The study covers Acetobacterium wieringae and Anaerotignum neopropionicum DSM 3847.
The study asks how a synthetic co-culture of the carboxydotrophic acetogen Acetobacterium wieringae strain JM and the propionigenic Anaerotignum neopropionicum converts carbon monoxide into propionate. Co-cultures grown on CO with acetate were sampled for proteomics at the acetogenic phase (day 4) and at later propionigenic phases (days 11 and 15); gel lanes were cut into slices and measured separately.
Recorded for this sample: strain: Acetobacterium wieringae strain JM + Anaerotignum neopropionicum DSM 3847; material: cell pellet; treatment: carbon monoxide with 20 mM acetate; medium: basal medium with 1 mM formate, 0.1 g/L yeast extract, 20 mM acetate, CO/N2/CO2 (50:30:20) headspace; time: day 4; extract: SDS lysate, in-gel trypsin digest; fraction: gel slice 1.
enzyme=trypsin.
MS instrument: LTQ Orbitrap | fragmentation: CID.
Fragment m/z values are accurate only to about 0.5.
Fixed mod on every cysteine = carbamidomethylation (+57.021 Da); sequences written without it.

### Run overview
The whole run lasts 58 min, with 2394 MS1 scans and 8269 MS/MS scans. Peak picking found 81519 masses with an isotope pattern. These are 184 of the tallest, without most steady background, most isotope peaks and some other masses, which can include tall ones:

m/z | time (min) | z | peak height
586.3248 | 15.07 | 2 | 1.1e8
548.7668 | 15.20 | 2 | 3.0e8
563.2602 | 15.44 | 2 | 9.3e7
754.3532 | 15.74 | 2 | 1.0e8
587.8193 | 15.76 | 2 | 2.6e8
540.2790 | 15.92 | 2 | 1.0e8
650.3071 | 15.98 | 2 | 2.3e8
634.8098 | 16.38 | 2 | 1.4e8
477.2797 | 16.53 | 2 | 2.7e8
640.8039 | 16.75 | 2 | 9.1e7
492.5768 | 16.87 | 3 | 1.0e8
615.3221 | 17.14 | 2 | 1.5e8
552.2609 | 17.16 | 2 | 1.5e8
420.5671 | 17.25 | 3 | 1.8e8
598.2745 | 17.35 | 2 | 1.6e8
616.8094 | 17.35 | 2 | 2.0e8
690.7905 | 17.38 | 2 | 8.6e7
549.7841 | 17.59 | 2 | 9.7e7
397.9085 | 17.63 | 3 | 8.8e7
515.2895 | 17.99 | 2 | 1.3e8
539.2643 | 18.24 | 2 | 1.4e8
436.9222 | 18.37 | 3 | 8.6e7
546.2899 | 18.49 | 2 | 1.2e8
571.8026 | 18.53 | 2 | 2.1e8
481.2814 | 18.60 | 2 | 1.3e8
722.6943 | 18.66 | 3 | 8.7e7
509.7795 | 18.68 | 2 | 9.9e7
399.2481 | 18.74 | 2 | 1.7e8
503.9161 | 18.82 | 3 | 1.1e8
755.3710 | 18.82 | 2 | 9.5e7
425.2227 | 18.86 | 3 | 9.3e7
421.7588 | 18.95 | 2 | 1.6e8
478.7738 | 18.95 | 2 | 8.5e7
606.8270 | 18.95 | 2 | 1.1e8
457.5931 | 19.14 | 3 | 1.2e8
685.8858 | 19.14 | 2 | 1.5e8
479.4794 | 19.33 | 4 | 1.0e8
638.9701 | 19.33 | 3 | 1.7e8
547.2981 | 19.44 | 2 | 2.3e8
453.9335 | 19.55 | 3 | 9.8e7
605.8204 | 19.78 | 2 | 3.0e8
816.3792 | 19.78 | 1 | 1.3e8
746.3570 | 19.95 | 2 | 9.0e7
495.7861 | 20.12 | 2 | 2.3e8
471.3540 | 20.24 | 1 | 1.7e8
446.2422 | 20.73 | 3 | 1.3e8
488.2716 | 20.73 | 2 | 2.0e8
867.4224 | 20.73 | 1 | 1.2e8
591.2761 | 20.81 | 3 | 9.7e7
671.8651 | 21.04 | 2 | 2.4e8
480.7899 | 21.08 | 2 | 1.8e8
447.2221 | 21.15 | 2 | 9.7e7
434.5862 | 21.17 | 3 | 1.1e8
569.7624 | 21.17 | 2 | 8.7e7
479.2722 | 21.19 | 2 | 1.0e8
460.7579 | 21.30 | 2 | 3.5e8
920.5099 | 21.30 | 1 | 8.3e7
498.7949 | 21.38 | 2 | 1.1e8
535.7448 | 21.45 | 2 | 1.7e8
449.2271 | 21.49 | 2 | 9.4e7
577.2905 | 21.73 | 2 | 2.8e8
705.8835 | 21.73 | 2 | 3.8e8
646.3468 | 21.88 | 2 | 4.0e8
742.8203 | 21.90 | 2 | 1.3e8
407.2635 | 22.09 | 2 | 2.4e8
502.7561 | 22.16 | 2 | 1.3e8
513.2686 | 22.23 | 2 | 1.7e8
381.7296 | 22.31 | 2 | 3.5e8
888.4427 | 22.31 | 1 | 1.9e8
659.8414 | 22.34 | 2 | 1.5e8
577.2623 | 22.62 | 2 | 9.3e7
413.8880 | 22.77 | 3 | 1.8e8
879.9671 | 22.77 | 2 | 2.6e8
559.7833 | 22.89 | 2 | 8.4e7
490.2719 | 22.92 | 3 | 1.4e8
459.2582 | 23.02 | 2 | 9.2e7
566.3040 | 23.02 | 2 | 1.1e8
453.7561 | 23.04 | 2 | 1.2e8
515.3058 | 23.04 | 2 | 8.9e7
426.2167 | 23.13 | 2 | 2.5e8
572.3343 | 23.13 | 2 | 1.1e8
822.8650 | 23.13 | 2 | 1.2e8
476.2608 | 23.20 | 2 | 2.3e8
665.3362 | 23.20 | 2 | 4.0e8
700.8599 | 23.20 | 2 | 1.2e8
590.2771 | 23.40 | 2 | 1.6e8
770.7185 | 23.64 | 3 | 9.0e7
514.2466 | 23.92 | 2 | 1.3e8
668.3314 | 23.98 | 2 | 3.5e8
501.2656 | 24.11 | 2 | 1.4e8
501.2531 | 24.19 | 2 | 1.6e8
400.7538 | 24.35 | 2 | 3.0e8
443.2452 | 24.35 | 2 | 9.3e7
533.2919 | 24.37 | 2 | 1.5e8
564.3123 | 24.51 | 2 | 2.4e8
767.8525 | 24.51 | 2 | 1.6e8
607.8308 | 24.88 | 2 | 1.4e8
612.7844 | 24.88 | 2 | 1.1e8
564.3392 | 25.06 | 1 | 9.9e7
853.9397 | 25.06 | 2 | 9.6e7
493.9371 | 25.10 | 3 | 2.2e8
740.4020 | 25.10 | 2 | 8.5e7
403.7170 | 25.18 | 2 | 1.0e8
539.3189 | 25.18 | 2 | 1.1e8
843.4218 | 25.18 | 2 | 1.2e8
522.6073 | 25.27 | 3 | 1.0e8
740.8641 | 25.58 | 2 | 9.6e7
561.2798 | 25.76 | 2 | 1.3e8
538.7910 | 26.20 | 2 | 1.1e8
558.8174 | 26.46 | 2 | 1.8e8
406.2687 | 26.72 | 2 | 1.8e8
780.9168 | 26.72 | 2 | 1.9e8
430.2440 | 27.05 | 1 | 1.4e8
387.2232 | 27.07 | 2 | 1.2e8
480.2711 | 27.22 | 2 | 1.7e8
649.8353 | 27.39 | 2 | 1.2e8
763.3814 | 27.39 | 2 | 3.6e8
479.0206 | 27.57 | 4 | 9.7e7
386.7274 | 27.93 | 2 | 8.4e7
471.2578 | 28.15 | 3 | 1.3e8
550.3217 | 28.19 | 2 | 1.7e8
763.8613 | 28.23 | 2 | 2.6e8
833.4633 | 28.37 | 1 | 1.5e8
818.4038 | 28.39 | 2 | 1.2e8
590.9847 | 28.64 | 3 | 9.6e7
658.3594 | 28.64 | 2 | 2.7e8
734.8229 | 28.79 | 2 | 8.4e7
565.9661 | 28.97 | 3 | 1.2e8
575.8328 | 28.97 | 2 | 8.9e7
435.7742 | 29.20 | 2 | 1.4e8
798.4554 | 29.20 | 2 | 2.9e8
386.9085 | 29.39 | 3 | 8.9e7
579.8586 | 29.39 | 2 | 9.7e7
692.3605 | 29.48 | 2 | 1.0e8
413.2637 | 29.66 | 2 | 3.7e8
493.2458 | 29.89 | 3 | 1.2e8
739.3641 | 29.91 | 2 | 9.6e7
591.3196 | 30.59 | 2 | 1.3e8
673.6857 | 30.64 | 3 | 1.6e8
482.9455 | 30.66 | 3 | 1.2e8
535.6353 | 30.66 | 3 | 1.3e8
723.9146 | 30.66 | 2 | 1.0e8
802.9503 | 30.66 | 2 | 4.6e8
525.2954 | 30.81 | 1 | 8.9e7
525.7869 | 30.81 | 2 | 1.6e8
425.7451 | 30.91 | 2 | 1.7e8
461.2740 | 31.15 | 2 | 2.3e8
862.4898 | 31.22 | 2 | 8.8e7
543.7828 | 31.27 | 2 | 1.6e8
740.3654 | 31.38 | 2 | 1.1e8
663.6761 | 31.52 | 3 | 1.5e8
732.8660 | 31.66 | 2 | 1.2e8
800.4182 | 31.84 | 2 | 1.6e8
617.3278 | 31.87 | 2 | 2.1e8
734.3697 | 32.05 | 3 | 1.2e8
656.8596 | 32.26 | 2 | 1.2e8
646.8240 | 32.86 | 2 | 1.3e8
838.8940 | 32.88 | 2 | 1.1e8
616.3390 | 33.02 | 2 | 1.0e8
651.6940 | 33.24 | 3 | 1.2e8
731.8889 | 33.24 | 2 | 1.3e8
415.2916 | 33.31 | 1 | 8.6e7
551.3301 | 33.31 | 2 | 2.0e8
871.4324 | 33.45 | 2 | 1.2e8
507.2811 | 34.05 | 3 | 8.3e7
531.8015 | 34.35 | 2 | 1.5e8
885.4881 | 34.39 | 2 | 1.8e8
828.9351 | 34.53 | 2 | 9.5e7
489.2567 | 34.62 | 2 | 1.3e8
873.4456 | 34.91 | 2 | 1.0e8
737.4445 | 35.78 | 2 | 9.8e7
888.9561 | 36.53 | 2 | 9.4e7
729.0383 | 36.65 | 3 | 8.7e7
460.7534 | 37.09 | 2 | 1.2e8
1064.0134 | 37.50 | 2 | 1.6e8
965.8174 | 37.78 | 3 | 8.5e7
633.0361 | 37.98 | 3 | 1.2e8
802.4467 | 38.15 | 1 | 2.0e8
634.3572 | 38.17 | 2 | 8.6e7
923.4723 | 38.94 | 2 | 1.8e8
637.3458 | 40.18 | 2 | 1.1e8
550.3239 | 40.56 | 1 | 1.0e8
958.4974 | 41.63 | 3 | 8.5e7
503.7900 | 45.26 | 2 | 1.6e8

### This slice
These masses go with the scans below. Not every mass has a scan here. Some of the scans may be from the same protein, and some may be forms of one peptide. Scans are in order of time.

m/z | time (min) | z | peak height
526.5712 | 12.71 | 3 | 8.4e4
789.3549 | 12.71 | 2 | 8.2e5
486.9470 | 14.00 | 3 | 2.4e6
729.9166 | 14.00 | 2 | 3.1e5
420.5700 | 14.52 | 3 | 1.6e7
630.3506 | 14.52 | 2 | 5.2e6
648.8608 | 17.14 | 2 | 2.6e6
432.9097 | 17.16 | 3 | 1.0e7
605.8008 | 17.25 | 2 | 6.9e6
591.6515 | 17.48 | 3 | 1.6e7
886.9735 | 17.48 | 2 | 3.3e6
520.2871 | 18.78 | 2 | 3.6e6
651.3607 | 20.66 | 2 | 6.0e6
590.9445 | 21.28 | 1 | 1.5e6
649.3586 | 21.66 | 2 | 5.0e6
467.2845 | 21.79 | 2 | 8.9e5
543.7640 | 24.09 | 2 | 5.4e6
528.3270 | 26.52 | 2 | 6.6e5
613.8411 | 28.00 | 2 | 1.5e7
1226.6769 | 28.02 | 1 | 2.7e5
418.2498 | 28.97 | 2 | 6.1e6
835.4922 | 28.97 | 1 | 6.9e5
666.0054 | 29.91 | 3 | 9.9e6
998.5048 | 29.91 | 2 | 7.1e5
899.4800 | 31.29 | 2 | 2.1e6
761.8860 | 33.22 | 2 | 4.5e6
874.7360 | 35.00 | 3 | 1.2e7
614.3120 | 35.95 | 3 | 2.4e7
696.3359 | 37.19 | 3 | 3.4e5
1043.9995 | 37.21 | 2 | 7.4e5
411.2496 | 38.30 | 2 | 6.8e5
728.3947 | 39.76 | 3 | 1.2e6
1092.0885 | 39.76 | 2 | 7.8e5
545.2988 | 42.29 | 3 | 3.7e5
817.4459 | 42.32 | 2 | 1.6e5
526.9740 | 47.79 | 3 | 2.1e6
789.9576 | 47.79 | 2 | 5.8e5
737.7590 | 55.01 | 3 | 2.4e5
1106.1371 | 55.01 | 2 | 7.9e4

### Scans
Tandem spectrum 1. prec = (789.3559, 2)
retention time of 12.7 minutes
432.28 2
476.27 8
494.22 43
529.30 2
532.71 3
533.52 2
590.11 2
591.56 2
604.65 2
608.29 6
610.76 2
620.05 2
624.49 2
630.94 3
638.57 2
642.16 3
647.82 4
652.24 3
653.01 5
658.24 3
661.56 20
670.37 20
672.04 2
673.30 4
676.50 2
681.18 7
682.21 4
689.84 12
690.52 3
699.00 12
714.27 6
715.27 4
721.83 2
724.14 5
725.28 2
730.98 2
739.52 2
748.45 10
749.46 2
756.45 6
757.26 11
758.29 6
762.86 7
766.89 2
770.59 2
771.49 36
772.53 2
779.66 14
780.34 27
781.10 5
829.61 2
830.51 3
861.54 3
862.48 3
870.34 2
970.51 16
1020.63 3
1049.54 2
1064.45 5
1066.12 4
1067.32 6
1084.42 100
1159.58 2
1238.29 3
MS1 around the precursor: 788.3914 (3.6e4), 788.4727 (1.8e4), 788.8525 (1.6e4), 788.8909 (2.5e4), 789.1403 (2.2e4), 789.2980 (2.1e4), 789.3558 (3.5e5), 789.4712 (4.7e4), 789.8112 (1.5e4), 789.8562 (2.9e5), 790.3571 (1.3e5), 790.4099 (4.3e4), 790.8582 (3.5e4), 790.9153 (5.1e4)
Best candidate: ITGM[Oxidation]TGHQQNPGTGY, probability 0.99
From: Indolepyruvate oxidoreductase subunit IorA (rsxB_3, A0A1F2PG11)
Interpreted peaks: y5 at 494.22, y6 at 608.29, b7 at 714.27, b9 at 970.51, b10 at 1084.42, b13^2 at 670.37, b14^2 at 699.00, y5-H2O at 476.27, b14-H2O^2 at 689.84, p-H2O^2 at 780.34

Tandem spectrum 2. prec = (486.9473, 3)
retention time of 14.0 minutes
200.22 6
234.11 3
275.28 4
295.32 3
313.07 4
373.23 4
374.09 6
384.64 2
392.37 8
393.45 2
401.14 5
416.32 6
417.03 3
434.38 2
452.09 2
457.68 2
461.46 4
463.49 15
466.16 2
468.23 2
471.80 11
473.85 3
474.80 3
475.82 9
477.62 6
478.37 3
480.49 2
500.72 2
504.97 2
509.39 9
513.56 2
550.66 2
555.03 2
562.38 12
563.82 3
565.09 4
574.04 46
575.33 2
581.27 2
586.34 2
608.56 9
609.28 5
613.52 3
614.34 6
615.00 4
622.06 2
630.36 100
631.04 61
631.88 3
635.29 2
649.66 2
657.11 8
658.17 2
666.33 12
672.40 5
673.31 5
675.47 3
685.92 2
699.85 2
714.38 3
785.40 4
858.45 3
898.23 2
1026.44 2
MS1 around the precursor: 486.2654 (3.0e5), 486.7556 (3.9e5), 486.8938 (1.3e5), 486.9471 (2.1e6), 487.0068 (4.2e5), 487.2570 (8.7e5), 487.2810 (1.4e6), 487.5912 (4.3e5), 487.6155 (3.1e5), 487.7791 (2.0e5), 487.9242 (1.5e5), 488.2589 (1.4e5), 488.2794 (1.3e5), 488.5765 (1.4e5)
Best candidate: AKIEADRLQTVSK, probability 0.99
From: Peptidoglycan DD-metalloendopeptidase family protein (FXB42_08500, A0A5D0WQ24)
Interpreted peaks: y2 at 234.11, y5 at 562.38, y6 at 675.47, y8^2 at 473.85, y9^2 at 509.39, y10^2 at 574.04, y11^2 at 630.36, y12^3 at 463.49, b2 at 200.22, b10^2 at 563.82, b11^2 at 613.52, b12^2 at 657.11, b3-H2O at 295.32

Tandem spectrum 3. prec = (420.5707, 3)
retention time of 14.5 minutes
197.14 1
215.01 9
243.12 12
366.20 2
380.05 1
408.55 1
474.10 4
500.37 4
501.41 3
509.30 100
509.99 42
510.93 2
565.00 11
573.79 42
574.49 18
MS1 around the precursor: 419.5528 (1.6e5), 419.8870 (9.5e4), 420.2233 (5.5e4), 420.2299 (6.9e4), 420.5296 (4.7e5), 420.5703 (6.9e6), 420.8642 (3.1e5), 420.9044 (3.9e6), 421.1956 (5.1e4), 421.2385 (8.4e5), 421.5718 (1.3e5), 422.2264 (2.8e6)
Relative to scan 2, the neutral mass is about 199.13 Da lighter. Shared peaks include that scan's y8^2, y9^2 and y10^2.
Best candidate: IEADRLQTVSK, probability 0.90
From: Peptidoglycan DD-metalloendopeptidase family protein (FXB42_08500, A0A5D0WQ24)
Interpreted peaks: y8^2 at 474.10, y9^2 at 509.30, y10^2 at 573.79, b2 at 243.12, y9-H2O^2 at 500.37, y10-H2O^2 at 565.00, a2 or b4^2 at 215.01

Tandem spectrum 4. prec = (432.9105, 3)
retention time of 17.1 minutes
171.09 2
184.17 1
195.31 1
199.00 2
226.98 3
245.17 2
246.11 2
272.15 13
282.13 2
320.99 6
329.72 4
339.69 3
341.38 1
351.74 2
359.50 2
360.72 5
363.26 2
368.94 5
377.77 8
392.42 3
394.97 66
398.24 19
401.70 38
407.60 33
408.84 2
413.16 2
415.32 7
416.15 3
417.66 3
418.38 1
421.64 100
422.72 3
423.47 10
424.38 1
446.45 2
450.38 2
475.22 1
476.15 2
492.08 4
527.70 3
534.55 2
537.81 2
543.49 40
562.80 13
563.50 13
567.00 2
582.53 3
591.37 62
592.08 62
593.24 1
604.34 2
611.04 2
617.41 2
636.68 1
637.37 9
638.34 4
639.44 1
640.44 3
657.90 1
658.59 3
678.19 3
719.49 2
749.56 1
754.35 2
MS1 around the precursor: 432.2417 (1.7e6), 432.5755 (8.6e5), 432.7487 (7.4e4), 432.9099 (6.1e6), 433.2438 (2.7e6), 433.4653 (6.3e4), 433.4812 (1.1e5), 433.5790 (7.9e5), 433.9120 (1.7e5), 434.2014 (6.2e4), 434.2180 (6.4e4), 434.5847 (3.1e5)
Best candidate: NPGKLEDPSIVK, probability 0.99
From: RimK family alpha-L-glutamate ligase (FXB42_08170, A0A5D0WNR7)
Interpreted peaks: y4 at 446.45, y5^2 at 272.15, y6^2 at 329.72, y11^2 at 592.08, b7^2 at 377.77, y5 or y10^2 at 543.49

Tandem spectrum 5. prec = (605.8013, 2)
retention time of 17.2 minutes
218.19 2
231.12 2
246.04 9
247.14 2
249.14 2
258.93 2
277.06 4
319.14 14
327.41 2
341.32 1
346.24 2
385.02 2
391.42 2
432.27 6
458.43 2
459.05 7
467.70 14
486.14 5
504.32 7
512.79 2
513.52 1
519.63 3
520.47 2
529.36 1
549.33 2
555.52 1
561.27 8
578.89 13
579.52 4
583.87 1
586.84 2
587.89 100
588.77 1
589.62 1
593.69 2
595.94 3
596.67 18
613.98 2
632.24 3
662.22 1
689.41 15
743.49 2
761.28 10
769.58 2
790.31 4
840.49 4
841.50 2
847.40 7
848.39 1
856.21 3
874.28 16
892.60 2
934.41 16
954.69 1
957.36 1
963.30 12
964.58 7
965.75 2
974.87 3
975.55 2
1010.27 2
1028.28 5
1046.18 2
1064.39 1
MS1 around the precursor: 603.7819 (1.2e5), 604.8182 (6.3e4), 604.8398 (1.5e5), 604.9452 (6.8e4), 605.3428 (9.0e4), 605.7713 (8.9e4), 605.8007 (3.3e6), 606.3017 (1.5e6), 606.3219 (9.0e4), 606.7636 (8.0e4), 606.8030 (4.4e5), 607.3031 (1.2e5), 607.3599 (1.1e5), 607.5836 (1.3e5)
Best candidate: EFSGTQEITAK, probability 0.99
From: UPF0182 protein LNN31_15285 (LNN31_15285, A0ABY6HCF6)
Interpreted peaks: y3 at 319.14, y4 at 432.27, y5 at 561.27, y6 at 689.41, y7 at 790.31, y8 at 847.40, y9 at 934.41, y9^2 at 467.70, b2 at 277.06, b2-H2O at 258.93, b6-H2O at 632.24, b7-H2O at 761.28, b8-H2O at 874.28, p-H2O^2 at 596.67, y8 13C at 848.39

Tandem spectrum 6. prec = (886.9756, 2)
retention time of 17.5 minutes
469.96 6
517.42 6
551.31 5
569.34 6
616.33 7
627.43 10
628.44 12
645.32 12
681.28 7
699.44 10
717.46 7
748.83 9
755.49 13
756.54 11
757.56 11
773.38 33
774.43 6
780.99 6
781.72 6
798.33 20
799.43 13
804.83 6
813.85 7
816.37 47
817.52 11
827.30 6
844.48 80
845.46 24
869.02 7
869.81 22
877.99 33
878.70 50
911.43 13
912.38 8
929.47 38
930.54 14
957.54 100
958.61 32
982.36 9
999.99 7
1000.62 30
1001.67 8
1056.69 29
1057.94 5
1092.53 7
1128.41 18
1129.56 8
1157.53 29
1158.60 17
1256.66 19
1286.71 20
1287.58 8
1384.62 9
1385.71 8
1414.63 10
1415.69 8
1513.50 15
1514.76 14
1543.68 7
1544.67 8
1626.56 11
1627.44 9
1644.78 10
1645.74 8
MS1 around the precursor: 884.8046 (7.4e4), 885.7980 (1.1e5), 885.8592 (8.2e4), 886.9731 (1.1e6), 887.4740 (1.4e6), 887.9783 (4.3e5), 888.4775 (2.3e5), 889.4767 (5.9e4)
Best candidate: KTEQETVLAQQQEIK, probability 0.99
From: Peptidoglycan DD-metalloendopeptidase family protein (FXB42_08500, A0A5D0WQ24)
Interpreted peaks: y4 at 517.42, y5 at 645.32, y6 at 773.38, y7 at 844.48, y8 at 957.54, y9 at 1056.69, y10 at 1157.53, y11 at 1286.71, y12 at 1414.63, y13 at 1543.68, y14 at 1644.78, b5 at 616.33, b6 at 717.46, b7 at 816.37, b8 at 929.47, b9 at 1000.62, b11 at 1256.66, b12 at 1384.62, b7-H2O at 798.33, b8-H2O at 911.43, p-H2O^2 at 877.99, y6 13C at 774.43, b7-H2O 13C at 799.43, b7 13C at 817.52, y7 13C at 845.46, b8-H2O 13C at 912.38, b8 13C at 930.54, y8 13C at 958.61, b9 13C at 1001.67, y10 13C at 1158.60, y11 13C at 1287.58, b12 13C at 1385.71, y12 13C at 1415.69, y13 13C at 1544.67, y14 13C at 1645.74

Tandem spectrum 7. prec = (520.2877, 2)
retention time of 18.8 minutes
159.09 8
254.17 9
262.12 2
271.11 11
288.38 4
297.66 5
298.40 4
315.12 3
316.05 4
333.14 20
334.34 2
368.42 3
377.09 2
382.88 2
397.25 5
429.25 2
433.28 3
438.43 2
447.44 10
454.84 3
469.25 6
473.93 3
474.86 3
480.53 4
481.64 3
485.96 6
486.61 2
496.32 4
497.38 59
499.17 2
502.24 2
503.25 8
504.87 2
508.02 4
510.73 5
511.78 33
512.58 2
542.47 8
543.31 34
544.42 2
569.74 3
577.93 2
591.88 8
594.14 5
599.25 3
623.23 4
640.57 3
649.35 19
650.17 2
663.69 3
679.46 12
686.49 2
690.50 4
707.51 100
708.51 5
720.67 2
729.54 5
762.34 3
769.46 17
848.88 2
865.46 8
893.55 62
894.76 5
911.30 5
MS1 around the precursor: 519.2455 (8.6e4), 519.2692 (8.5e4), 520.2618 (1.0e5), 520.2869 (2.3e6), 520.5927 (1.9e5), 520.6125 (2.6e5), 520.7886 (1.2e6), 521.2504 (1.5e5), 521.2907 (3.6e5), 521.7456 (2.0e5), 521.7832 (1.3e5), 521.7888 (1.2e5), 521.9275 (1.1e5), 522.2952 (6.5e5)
Best candidate: NRPEPLWK, probability 0.99
From: RimK family alpha-L-glutamate ligase (FXB42_08170, A0A5D0WNR7)
Interpreted peaks: y2 at 333.14, y4 at 543.31, y6 at 769.46, b2 at 271.11, b4 at 497.38, b6 at 707.51, b7 at 893.55, b7^2 at 447.44, y2-H2O at 315.12, y3-NH3 at 429.25, b2-NH3 at 254.17, b6-NH3 at 690.50, a6 at 679.46, a7 at 865.46, imm(W) at 159.09, y4 13C at 544.42, b6 13C at 708.51

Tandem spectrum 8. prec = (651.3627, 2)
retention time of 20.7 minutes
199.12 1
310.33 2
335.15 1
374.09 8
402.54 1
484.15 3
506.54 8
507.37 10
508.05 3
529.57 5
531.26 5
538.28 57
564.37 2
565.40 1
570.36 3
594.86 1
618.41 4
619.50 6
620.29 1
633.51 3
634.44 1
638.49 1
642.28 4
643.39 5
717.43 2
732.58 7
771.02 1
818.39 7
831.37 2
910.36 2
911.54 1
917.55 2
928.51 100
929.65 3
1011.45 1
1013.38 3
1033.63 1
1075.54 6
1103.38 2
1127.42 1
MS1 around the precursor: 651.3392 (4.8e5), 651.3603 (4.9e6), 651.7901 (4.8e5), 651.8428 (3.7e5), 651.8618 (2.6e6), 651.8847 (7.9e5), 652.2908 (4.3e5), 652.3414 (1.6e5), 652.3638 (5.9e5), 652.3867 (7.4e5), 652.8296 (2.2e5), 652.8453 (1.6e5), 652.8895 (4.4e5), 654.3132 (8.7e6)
Best candidate: LLM[Oxidation]PVNSPVSTK, probability 0.99
From: SHOCT domain-containing protein (FXB42_14355, A0A5D0WHZ1)
Interpreted peaks: y5 at 531.26, y6 at 618.41, y7 at 732.58, y9 at 928.51, y10 at 1075.54, y10^2 at 538.28, b3 at 374.09, b5 at 570.36, p-H2O^2 at 642.28, y9 13C at 929.65

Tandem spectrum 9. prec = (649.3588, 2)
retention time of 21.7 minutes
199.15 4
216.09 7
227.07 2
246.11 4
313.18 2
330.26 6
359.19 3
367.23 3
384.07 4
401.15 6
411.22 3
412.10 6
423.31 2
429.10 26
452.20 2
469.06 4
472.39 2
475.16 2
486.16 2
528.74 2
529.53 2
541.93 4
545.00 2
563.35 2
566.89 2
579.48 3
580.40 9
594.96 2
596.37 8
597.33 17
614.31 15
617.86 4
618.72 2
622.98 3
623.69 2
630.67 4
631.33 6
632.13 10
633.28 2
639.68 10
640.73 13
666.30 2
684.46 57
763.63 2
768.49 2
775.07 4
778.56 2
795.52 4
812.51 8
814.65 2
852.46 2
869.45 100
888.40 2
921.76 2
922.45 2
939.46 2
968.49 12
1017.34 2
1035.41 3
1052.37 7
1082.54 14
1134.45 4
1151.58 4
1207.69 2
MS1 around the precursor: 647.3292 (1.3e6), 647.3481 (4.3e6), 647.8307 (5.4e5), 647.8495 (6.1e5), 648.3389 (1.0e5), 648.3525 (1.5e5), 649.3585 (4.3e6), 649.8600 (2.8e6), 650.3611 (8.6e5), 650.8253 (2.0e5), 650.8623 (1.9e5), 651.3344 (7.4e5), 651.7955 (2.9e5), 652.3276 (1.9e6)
Best candidate: TNNVGQPDLIVK, probability 0.99
From: UPF0182 protein LNN31_15285 (LNN31_15285, A0ABY6HCF6)
Interpreted peaks: y2 at 246.11, y3 at 359.19, y6 at 684.46, y7 at 812.51, y8 at 869.45, y9 at 968.49, y10 at 1082.54, y10^2 at 541.93, b2 at 216.09, b3 at 330.26, b4 at 429.10, b5 at 486.16, b6 at 614.31, b9 at 939.46, b10 at 1052.37, b11 at 1151.58, y7-NH3 at 795.52, y8-NH3 at 852.46, b2-NH3 at 199.15, b3-NH3 at 313.18, b4-H2O at 411.22, b4-NH3 at 412.10, b5-NH3 at 469.06, b6-H2O at 596.37, b6-NH3 at 597.33, b10-NH3 at 1035.41, b11-NH3 at 1134.45, a4 at 401.15

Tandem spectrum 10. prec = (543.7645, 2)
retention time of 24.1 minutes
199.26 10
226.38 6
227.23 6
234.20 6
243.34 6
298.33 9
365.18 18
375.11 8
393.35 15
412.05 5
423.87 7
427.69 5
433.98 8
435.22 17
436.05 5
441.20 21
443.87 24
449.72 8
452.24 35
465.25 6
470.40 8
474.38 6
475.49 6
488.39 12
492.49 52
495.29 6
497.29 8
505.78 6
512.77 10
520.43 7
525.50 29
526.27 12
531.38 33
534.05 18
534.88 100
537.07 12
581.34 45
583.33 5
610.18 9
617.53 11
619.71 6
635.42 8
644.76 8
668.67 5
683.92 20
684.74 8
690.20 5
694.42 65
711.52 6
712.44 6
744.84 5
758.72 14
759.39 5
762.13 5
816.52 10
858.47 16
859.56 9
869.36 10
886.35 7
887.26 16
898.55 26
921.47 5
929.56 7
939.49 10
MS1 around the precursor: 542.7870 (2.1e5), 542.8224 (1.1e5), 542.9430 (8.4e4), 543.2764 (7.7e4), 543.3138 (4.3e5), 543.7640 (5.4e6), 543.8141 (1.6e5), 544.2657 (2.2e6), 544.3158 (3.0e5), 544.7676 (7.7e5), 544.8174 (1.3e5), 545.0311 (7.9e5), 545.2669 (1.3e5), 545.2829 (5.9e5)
Best candidate: STGFLEYNR, probability 0.99
From: Glutamate synthase subunit beta (LNN31_16145, A0ABY6HCR9)
Interpreted peaks: y3 at 452.24, y4 at 581.34, y5 at 694.42, y7 at 898.55, y7^2 at 449.72, b4 at 393.35, b6 at 635.42, y3-NH3 at 435.22, b5-H2O at 488.39, p-H2O^2 at 534.88, y3-NH3 13C at 436.05

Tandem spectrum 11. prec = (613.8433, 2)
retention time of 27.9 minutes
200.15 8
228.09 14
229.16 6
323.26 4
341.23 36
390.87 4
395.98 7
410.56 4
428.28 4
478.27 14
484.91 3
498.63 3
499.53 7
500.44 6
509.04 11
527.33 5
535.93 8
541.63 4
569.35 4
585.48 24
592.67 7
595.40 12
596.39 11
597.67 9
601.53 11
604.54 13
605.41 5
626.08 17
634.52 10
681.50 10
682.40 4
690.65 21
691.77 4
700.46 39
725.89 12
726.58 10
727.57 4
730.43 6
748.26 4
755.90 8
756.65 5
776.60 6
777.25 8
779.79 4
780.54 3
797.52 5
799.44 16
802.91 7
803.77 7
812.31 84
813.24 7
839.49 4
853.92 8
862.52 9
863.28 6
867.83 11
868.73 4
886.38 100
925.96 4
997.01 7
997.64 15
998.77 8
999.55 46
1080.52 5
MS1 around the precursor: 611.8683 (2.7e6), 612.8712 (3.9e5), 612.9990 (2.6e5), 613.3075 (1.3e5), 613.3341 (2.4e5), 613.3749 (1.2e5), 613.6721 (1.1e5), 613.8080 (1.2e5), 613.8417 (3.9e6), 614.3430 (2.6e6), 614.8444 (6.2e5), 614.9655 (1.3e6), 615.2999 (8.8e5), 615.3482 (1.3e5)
Best candidate: NLISVDPNNLK, probability 0.99
From: Indolepyruvate oxidoreductase subunit IorA (rsxB_3, A0A1F2PG11)
Interpreted peaks: y5 at 585.48, y6 at 700.46, y7 at 799.44, y8 at 886.38, y9 at 999.55, b2 at 228.09, b3 at 341.23, b4 at 428.28, b5 at 527.33, b10 at 1080.52, b3-H2O at 323.26, a2 at 200.15

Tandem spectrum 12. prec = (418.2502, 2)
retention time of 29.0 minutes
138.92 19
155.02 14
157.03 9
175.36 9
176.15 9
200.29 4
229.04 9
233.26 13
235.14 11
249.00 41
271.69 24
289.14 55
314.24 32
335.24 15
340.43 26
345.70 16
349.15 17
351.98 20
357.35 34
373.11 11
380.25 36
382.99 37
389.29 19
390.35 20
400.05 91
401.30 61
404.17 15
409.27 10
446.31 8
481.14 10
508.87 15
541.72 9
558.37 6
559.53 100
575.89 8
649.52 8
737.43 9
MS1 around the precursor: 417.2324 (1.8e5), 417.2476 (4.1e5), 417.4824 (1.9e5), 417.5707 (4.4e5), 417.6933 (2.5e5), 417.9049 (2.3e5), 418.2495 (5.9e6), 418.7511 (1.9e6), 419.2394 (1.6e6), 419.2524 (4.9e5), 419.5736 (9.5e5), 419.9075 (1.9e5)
Best candidate: YLLGELK, probability 0.95
From: Dinitrogenase iron-molybdenum cofactor (FXB42_03185, A0A5D0WUT9)
Interpreted peaks: y3 at 389.29, y4 at 446.31, y5 at 559.53, b3 at 390.35, b5-H2O at 558.37, p-H2O^2 at 409.27

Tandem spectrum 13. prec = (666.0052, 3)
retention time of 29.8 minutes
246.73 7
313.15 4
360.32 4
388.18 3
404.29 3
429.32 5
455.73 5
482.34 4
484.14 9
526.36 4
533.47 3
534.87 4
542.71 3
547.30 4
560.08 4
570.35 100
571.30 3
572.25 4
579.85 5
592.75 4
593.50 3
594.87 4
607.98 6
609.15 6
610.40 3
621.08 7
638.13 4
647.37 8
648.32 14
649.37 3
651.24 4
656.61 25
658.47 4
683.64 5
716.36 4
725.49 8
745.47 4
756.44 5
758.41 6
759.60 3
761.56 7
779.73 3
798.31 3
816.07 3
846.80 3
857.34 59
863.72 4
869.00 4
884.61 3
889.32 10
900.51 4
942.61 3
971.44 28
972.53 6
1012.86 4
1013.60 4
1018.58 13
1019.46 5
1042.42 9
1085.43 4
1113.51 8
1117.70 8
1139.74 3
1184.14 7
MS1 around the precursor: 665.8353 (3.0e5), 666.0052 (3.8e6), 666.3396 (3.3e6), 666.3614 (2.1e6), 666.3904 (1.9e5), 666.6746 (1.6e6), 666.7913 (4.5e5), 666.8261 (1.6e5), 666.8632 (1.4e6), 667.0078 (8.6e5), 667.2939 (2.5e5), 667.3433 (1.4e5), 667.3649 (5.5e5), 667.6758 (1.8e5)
Best candidate: GGHIVEYTPPDAVIEAAEK, probability 0.90
From: RimK family alpha-L-glutamate ligase (FXB42_08170, A0A5D0WNR7)
Interpreted peaks: y5 at 547.30, y10 at 1042.42, y11^2 at 570.35, y18^3 at 647.37, b7 at 756.44, b8 at 857.34, b10^2 at 526.36, b14^2 at 725.49

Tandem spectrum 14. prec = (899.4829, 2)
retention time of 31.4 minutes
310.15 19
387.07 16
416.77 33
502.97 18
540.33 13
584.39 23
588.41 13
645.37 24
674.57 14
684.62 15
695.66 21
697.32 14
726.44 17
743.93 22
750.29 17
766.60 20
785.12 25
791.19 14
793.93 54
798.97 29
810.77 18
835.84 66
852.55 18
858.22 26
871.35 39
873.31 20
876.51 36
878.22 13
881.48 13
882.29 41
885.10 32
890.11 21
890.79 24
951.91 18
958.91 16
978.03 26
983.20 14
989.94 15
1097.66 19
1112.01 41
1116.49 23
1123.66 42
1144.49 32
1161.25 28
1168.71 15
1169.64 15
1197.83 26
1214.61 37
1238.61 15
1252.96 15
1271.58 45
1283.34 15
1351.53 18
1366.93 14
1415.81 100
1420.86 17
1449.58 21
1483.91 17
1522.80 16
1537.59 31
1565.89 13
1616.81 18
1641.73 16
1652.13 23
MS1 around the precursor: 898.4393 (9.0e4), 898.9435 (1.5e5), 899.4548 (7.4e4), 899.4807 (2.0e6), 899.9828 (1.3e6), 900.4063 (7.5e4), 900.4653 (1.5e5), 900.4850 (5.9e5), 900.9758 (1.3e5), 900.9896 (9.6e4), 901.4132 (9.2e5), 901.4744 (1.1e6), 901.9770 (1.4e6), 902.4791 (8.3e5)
Best candidate: IAVVGSGPAGLACAAELNK, probability 0.99
From: Glutamate synthase subunit beta (LNN31_16145, A0ABY6HCR9)
Interpreted peaks: y6 at 645.37, y8 at 876.51, y12 at 1214.61, y13 at 1271.58, y15 at 1415.81, b7 at 584.39, b17 at 1537.59, p-H2O^2 at 890.79

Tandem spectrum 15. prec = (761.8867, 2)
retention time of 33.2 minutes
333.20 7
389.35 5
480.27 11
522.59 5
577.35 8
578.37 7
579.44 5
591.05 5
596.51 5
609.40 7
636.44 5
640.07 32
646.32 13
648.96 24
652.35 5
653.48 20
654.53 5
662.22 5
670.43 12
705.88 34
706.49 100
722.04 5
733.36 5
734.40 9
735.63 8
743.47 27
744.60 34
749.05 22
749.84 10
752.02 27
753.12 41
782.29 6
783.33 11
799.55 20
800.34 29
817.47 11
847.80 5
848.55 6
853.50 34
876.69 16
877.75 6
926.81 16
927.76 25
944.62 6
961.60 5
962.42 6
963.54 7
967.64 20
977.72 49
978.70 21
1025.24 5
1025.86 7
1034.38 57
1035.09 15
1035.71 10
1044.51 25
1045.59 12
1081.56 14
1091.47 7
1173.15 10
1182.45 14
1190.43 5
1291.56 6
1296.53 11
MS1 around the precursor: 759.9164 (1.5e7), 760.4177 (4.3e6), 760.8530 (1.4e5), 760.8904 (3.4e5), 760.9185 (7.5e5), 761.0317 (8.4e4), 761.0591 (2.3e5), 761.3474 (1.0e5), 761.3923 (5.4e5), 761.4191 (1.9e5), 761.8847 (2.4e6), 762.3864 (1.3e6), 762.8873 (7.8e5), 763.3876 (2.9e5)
Best candidate: LLNTNNFPEFTGR, probability 0.99
From: Glutamate synthase subunit beta (LNN31_16145, A0ABY6HCR9)
Interpreted peaks: y3 at 333.20, y4 at 480.27, y5 at 609.40, y6 at 706.49, y7 at 853.50, y8 at 967.64, y9 at 1081.56, y10 at 1182.45, y11 at 1296.53, y11^2 at 648.96, b6 at 670.43, b7 at 817.47, b11 at 1291.56, y11-H2O^2 at 640.07, b6-H2O at 652.35, b6-NH3 at 653.48, b7-H2O at 799.55, b7-NH3 at 800.34, p-H2O^2 at 753.12, b6-NH3 13C at 654.53

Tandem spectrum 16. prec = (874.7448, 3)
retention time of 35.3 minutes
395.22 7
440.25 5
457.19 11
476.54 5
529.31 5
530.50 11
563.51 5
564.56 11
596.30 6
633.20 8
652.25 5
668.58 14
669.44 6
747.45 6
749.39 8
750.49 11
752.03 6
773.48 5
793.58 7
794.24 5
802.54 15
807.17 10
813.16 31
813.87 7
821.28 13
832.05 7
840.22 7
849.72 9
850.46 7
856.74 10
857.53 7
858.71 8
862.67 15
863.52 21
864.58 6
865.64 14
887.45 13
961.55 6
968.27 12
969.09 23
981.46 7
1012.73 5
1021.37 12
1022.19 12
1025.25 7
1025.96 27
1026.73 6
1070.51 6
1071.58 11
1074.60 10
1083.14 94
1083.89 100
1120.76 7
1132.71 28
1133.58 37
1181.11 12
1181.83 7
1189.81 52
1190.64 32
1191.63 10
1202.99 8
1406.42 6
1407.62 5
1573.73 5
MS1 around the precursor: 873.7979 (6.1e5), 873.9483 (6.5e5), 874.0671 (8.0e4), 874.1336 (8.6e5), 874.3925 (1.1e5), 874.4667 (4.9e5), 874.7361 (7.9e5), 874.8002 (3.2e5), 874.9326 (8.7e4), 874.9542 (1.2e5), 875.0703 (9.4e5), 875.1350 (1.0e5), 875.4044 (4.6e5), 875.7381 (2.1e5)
Best candidate: none found

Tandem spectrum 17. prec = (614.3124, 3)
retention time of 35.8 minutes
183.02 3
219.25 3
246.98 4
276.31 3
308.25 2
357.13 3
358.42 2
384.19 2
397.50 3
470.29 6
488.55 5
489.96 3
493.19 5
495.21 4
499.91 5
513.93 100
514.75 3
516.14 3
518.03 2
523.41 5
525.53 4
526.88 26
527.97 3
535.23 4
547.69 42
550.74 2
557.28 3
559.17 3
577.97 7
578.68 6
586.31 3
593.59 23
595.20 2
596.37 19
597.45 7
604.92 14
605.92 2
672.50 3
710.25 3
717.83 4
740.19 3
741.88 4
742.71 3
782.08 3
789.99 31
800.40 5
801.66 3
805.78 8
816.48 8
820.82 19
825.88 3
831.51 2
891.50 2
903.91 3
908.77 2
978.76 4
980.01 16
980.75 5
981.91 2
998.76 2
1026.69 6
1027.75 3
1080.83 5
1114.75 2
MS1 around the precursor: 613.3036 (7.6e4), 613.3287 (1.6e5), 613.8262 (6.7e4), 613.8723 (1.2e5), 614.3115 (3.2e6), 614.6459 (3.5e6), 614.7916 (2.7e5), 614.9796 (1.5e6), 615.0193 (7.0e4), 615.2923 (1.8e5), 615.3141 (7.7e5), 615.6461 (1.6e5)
Best candidate: no reliable match

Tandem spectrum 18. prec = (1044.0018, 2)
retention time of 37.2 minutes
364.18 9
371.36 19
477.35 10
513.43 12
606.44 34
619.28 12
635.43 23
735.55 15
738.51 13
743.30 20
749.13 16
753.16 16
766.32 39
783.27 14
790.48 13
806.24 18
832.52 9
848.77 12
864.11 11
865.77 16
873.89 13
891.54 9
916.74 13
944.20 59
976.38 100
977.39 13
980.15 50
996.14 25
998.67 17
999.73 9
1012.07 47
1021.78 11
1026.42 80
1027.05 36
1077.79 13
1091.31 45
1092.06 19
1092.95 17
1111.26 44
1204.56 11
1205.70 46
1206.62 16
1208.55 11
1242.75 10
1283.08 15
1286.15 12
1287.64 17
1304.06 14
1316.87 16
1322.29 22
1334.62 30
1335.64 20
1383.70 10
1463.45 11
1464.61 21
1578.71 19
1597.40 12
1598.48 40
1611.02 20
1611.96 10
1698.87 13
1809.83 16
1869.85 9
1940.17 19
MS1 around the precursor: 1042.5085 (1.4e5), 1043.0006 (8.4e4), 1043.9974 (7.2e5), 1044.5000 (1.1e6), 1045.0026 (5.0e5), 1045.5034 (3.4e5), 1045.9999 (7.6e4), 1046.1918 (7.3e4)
Best candidate: TVYIFEENDPIM[Oxidation]ETEIK, probability 0.99
From: Indolepyruvate oxidoreductase subunit IorA (rsxB_3, A0A1F2PG11)
Interpreted peaks: y5 at 619.28, y6 at 766.32, y8 at 976.38, y9 at 1091.31, y10 at 1205.70, y11 at 1334.62, y12 at 1463.45, y15^2 at 944.20, b3 at 364.18, b4 at 477.35, b6 at 753.16, b9 at 1111.26, b10 at 1208.55, b13 at 1597.40, b14 at 1698.87, y15-NH3 at 1869.85, b5-H2O at 606.44, b15-H2O at 1809.83, y8 13C at 977.39, y10 13C at 1206.62, y11 13C at 1335.64

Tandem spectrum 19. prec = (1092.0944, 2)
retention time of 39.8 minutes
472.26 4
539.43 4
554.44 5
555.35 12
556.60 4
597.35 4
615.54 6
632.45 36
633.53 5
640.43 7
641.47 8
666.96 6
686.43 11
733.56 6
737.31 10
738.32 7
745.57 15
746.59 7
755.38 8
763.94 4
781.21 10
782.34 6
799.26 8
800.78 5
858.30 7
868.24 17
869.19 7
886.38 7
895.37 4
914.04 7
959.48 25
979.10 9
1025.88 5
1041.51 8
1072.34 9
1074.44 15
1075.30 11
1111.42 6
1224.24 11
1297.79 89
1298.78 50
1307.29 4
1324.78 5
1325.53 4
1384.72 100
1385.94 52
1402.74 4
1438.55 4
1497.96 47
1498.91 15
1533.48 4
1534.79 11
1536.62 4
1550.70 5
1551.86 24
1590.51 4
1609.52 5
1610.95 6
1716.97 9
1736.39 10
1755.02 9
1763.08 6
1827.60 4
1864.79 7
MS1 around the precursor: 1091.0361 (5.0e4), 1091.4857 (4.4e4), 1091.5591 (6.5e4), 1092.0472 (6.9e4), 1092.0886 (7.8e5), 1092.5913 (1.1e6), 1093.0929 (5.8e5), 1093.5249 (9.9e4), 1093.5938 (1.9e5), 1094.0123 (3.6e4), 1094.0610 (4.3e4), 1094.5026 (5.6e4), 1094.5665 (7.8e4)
Best candidate: IDQDTIISPQLTLLGQQGSR, probability 0.99
From: UPF0182 protein LNN31_15285 (LNN31_15285, A0ABY6HCF6)
Interpreted peaks: y6 at 632.45, y7 at 745.57, y9 at 959.48, y12 at 1297.79, y13 at 1384.72, y14 at 1497.96, y15 at 1610.95, y17^2 at 914.04, b4 at 472.26, b6 at 686.43, b7 at 799.26, b8 at 886.38, b10 at 1111.42, b12 at 1325.53, b14 at 1551.86, b5-H2O at 555.35, b7-H2O at 781.21, b8-H2O at 868.24, b14-NH3 at 1534.79, y6 13C at 633.53, y7 13C at 746.59, b8-H2O 13C at 869.19, y12 13C at 1298.78, y14 13C at 1498.91

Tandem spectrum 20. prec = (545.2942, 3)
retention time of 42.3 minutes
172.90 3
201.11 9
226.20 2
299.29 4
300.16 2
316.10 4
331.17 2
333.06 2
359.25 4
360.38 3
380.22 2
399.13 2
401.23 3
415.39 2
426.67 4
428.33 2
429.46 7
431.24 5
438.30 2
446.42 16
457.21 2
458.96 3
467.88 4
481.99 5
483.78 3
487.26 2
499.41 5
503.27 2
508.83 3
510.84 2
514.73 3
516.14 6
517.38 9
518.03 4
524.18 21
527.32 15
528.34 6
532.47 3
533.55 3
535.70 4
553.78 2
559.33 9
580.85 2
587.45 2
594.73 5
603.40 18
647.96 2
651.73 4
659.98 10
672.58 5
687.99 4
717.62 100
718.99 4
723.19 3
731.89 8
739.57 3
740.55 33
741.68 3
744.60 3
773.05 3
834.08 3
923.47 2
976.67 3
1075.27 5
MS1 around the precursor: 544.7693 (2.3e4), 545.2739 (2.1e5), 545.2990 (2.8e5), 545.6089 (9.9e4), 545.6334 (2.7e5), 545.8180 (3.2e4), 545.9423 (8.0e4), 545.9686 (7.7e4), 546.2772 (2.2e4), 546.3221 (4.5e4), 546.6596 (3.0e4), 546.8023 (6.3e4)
Best candidate: AEDLVDRYLLGELK, probability 0.90
From: Dinitrogenase iron-molybdenum cofactor (FXB42_03185, A0A5D0WUT9)
Interpreted peaks: y4 at 446.42, y5 at 559.33, y6 at 672.58, y10^2 at 603.40, y11^2 at 659.98, y12^2 at 717.62, b2 at 201.11, b3 at 316.10, b12^2 at 687.99, b13^2 at 744.60, y4-H2O at 428.33

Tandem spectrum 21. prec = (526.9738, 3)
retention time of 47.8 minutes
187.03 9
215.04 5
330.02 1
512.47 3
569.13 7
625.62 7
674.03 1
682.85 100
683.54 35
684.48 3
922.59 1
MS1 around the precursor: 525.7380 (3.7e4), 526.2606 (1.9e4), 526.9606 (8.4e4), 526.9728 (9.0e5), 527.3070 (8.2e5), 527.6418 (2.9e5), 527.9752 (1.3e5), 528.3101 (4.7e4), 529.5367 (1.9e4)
Best candidate: TIDILTLTEYLKR, probability 0.90
From: SHOCT domain-containing protein (FXB42_14355, A0A5D0WHZ1)
Interpreted peaks: y7 at 922.59, y8^2 at 512.47, y9^2 at 569.13, y10^2 at 625.62, y11^2 at 682.85, b2 at 215.04, b3 at 330.02, a2 at 187.03

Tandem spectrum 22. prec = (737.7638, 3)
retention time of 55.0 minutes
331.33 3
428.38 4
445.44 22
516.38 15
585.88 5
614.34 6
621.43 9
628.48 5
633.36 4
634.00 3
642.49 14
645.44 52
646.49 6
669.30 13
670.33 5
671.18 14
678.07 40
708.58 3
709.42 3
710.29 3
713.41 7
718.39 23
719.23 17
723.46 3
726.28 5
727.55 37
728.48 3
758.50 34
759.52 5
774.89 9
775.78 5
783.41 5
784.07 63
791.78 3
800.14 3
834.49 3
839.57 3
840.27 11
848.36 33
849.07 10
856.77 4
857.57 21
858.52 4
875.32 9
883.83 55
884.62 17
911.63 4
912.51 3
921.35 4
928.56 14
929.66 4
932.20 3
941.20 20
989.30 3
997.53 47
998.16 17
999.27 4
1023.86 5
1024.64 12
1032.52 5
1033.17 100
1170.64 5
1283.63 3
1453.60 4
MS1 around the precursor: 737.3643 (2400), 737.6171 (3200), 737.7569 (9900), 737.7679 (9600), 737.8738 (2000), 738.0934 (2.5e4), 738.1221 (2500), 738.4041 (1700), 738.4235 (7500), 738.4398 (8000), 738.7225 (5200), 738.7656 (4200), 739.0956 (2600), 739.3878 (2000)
Best candidate: ITGVIDKINSEIAVLEANIAK, probability 0.99
From: Peptidoglycan DD-metalloendopeptidase family protein (FXB42_08500, A0A5D0WQ24)
Interpreted peaks: y3 at 331.33, y4 at 445.44, y5 at 516.38, y6 at 645.44, y7 at 758.50, y8 at 857.57, y9 at 928.56, y17^2 at 921.35, b12 at 1283.63, b12^2 at 642.49, b13^2 at 678.07, b15^2 at 784.07, b16^2 at 848.36, b17^2 at 883.83, b18^2 at 941.20, b19^2 at 997.53, b20^2 at 1033.17, y4-NH3 at 428.38, y6-NH3 at 628.48, y9-NH3 at 911.63, b14-H2O^2 at 718.39, b15-H2O^2 at 774.89, b17-H2O^2 at 875.32, b18-H2O^2 at 932.20, b13-H2O^2 or b13-NH3^2 at 669.30, b14^2 or b7 at 727.55, y6 13C at 646.49, y7 13C at 759.52, y8 13C at 858.52, y9 13C at 929.66

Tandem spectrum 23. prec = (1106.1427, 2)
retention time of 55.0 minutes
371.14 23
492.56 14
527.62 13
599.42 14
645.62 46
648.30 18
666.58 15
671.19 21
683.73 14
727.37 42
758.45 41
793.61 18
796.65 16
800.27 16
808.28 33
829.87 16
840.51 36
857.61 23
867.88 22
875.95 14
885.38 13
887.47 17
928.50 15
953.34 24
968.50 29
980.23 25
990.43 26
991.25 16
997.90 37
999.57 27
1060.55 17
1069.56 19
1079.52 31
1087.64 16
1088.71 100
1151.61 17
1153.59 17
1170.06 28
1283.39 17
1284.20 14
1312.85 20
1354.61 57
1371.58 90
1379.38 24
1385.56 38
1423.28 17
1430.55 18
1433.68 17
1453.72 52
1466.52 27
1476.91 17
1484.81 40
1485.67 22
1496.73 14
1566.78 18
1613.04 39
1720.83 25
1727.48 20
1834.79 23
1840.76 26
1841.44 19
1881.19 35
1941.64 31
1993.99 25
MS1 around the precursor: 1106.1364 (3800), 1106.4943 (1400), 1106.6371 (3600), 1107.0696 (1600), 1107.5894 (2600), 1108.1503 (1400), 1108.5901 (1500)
Same neutral mass as scan 22, in a different charge state and at about the same time. Shared peaks include that scan's b19^2, y6, y7, y8 and y9.
Best candidate: ITGVIDKINSEIAVLEANIAK, probability 0.90
From: Peptidoglycan DD-metalloendopeptidase family protein (FXB42_08500, A0A5D0WQ24)
Interpreted peaks: y6 at 645.62, y7 at 758.45, y8 at 857.61, y9 at 928.50, y13 at 1371.58, y14 at 1484.81, y15 at 1613.04, y17 at 1840.76, b4 at 371.14, b6 at 599.42, b7 at 727.37, b8 at 840.51, b13 at 1354.61, b14 at 1453.72, b15 at 1566.78, b18 at 1881.19, b19 at 1993.99, b19^2 at 997.90, b11-NH3 or y11-NH3 at 1153.59, y14 13C at 1485.67

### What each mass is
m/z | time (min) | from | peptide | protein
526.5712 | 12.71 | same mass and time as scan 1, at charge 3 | ITGM[Oxidation]TGHQQNPGTGY | Indolepyruvate oxidoreductase subunit IorA (A0A1F2PG11)
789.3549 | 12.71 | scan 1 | ITGM[Oxidation]TGHQQNPGTGY | Indolepyruvate oxidoreductase subunit IorA (A0A1F2PG11)
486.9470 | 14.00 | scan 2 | AKIEADRLQTVSK | Peptidoglycan DD-metalloendopeptidase family protein (A0A5D0WQ24)
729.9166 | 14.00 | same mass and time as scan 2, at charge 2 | AKIEADRLQTVSK | Peptidoglycan DD-metalloendopeptidase family protein (A0A5D0WQ24)
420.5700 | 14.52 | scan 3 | IEADRLQTVSK | Peptidoglycan DD-metalloendopeptidase family protein (A0A5D0WQ24)
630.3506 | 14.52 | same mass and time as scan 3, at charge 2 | IEADRLQTVSK | Peptidoglycan DD-metalloendopeptidase family protein (A0A5D0WQ24)
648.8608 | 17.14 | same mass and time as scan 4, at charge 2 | NPGKLEDPSIVK | RimK family alpha-L-glutamate ligase (A0A5D0WNR7)
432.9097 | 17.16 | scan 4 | NPGKLEDPSIVK | RimK family alpha-L-glutamate ligase (A0A5D0WNR7)
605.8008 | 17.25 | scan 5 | EFSGTQEITAK | UPF0182 protein LNN31_15285 (A0ABY6HCF6)
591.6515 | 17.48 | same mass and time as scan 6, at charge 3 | KTEQETVLAQQQEIK | Peptidoglycan DD-metalloendopeptidase family protein (A0A5D0WQ24)
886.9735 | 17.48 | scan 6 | KTEQETVLAQQQEIK | Peptidoglycan DD-metalloendopeptidase family protein (A0A5D0WQ24)
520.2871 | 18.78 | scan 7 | NRPEPLWK | RimK family alpha-L-glutamate ligase (A0A5D0WNR7)
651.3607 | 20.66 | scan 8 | LLM[Oxidation]PVNSPVSTK | SHOCT domain-containing protein (A0A5D0WHZ1)
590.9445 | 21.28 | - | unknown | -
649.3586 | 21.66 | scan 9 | TNNVGQPDLIVK | UPF0182 protein LNN31_15285 (A0ABY6HCF6)
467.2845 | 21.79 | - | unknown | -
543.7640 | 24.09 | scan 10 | STGFLEYNR | Glutamate synthase subunit beta (A0ABY6HCR9)
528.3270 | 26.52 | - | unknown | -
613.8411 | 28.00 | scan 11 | NLISVDPNNLK | Indolepyruvate oxidoreductase subunit IorA (A0A1F2PG11)
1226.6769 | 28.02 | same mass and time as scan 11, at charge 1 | NLISVDPNNLK | Indolepyruvate oxidoreductase subunit IorA (A0A1F2PG11)
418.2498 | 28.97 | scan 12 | YLLGELK | Dinitrogenase iron-molybdenum cofactor (A0A5D0WUT9)
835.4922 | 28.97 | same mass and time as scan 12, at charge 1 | YLLGELK | Dinitrogenase iron-molybdenum cofactor (A0A5D0WUT9)
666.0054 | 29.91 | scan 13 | GGHIVEYTPPDAVIEAAEK | RimK family alpha-L-glutamate ligase (A0A5D0WNR7)
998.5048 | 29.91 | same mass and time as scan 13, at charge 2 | GGHIVEYTPPDAVIEAAEK | RimK family alpha-L-glutamate ligase (A0A5D0WNR7)
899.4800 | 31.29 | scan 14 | IAVVGSGPAGLACAAELNK | Glutamate synthase subunit beta (A0ABY6HCR9)
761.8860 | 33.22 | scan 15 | LLNTNNFPEFTGR | Glutamate synthase subunit beta (A0ABY6HCR9)
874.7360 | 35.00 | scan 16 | unknown | -
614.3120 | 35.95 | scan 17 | unknown | -
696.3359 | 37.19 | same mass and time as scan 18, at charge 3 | TVYIFEENDPIM[Oxidation]ETEIK | Indolepyruvate oxidoreductase subunit IorA (A0A1F2PG11)
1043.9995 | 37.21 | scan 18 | TVYIFEENDPIM[Oxidation]ETEIK | Indolepyruvate oxidoreductase subunit IorA (A0A1F2PG11)
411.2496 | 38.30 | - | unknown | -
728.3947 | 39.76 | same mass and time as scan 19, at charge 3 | IDQDTIISPQLTLLGQQGSR | UPF0182 protein LNN31_15285 (A0ABY6HCF6)
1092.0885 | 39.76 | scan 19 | IDQDTIISPQLTLLGQQGSR | UPF0182 protein LNN31_15285 (A0ABY6HCF6)
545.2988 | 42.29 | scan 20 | AEDLVDRYLLGELK | Dinitrogenase iron-molybdenum cofactor (A0A5D0WUT9)
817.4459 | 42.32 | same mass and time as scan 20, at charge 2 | AEDLVDRYLLGELK | Dinitrogenase iron-molybdenum cofactor (A0A5D0WUT9)
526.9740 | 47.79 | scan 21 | TIDILTLTEYLKR | SHOCT domain-containing protein (A0A5D0WHZ1)
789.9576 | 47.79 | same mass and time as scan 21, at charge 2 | TIDILTLTEYLKR | SHOCT domain-containing protein (A0A5D0WHZ1)
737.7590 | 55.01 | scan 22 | ITGVIDKINSEIAVLEANIAK | Peptidoglycan DD-metalloendopeptidase family protein (A0A5D0WQ24)
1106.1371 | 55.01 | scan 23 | ITGVIDKINSEIAVLEANIAK | Peptidoglycan DD-metalloendopeptidase family protein (A0A5D0WQ24)

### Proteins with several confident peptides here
- Scans 1, 11 and 18: 3 peptides of Indolepyruvate oxidoreductase subunit IorA (rsxB_3, A0A1F2PG11). These scans cover residues 274-290, 444-458 and 481-491 of its 593 residues.
- Scans 2, 3, 6, 22 and 23: 4 peptides of Peptidoglycan DD-metalloendopeptidase family protein (FXB42_08500, A0A5D0WQ24). These scans cover residues 71-91 and 171-198 of its 389 residues.
- Scans 4, 7 and 13: 3 peptides of RimK family alpha-L-glutamate ligase (FXB42_08170, A0A5D0WNR7). These scans cover residues 8-19, 222-240 and 290-297 of its 307 residues.
- Scans 5, 9 and 19: 3 peptides of UPF0182 protein LNN31_15285 (LNN31_15285, A0ABY6HCF6). These scans cover residues 339-349, 442-453 and 765-784 of its 913 residues.
- Scans 8 and 21: 2 peptides of SHOCT domain-containing protein (FXB42_14355, A0A5D0WHZ1). These scans cover residues 84-95 and 195-207 of its 404 residues.
- Scans 10, 14 and 15: 3 peptides of Glutamate synthase subunit beta (LNN31_16145, A0ABY6HCR9). These scans cover residues 4-12, 92-104 and 155-173 of its 491 residues.
- Scans 12 and 20: 2 peptides of Dinitrogenase iron-molybdenum cofactor (FXB42_03185, A0A5D0WUT9). These scans cover residues 89-102 of its 119 residues.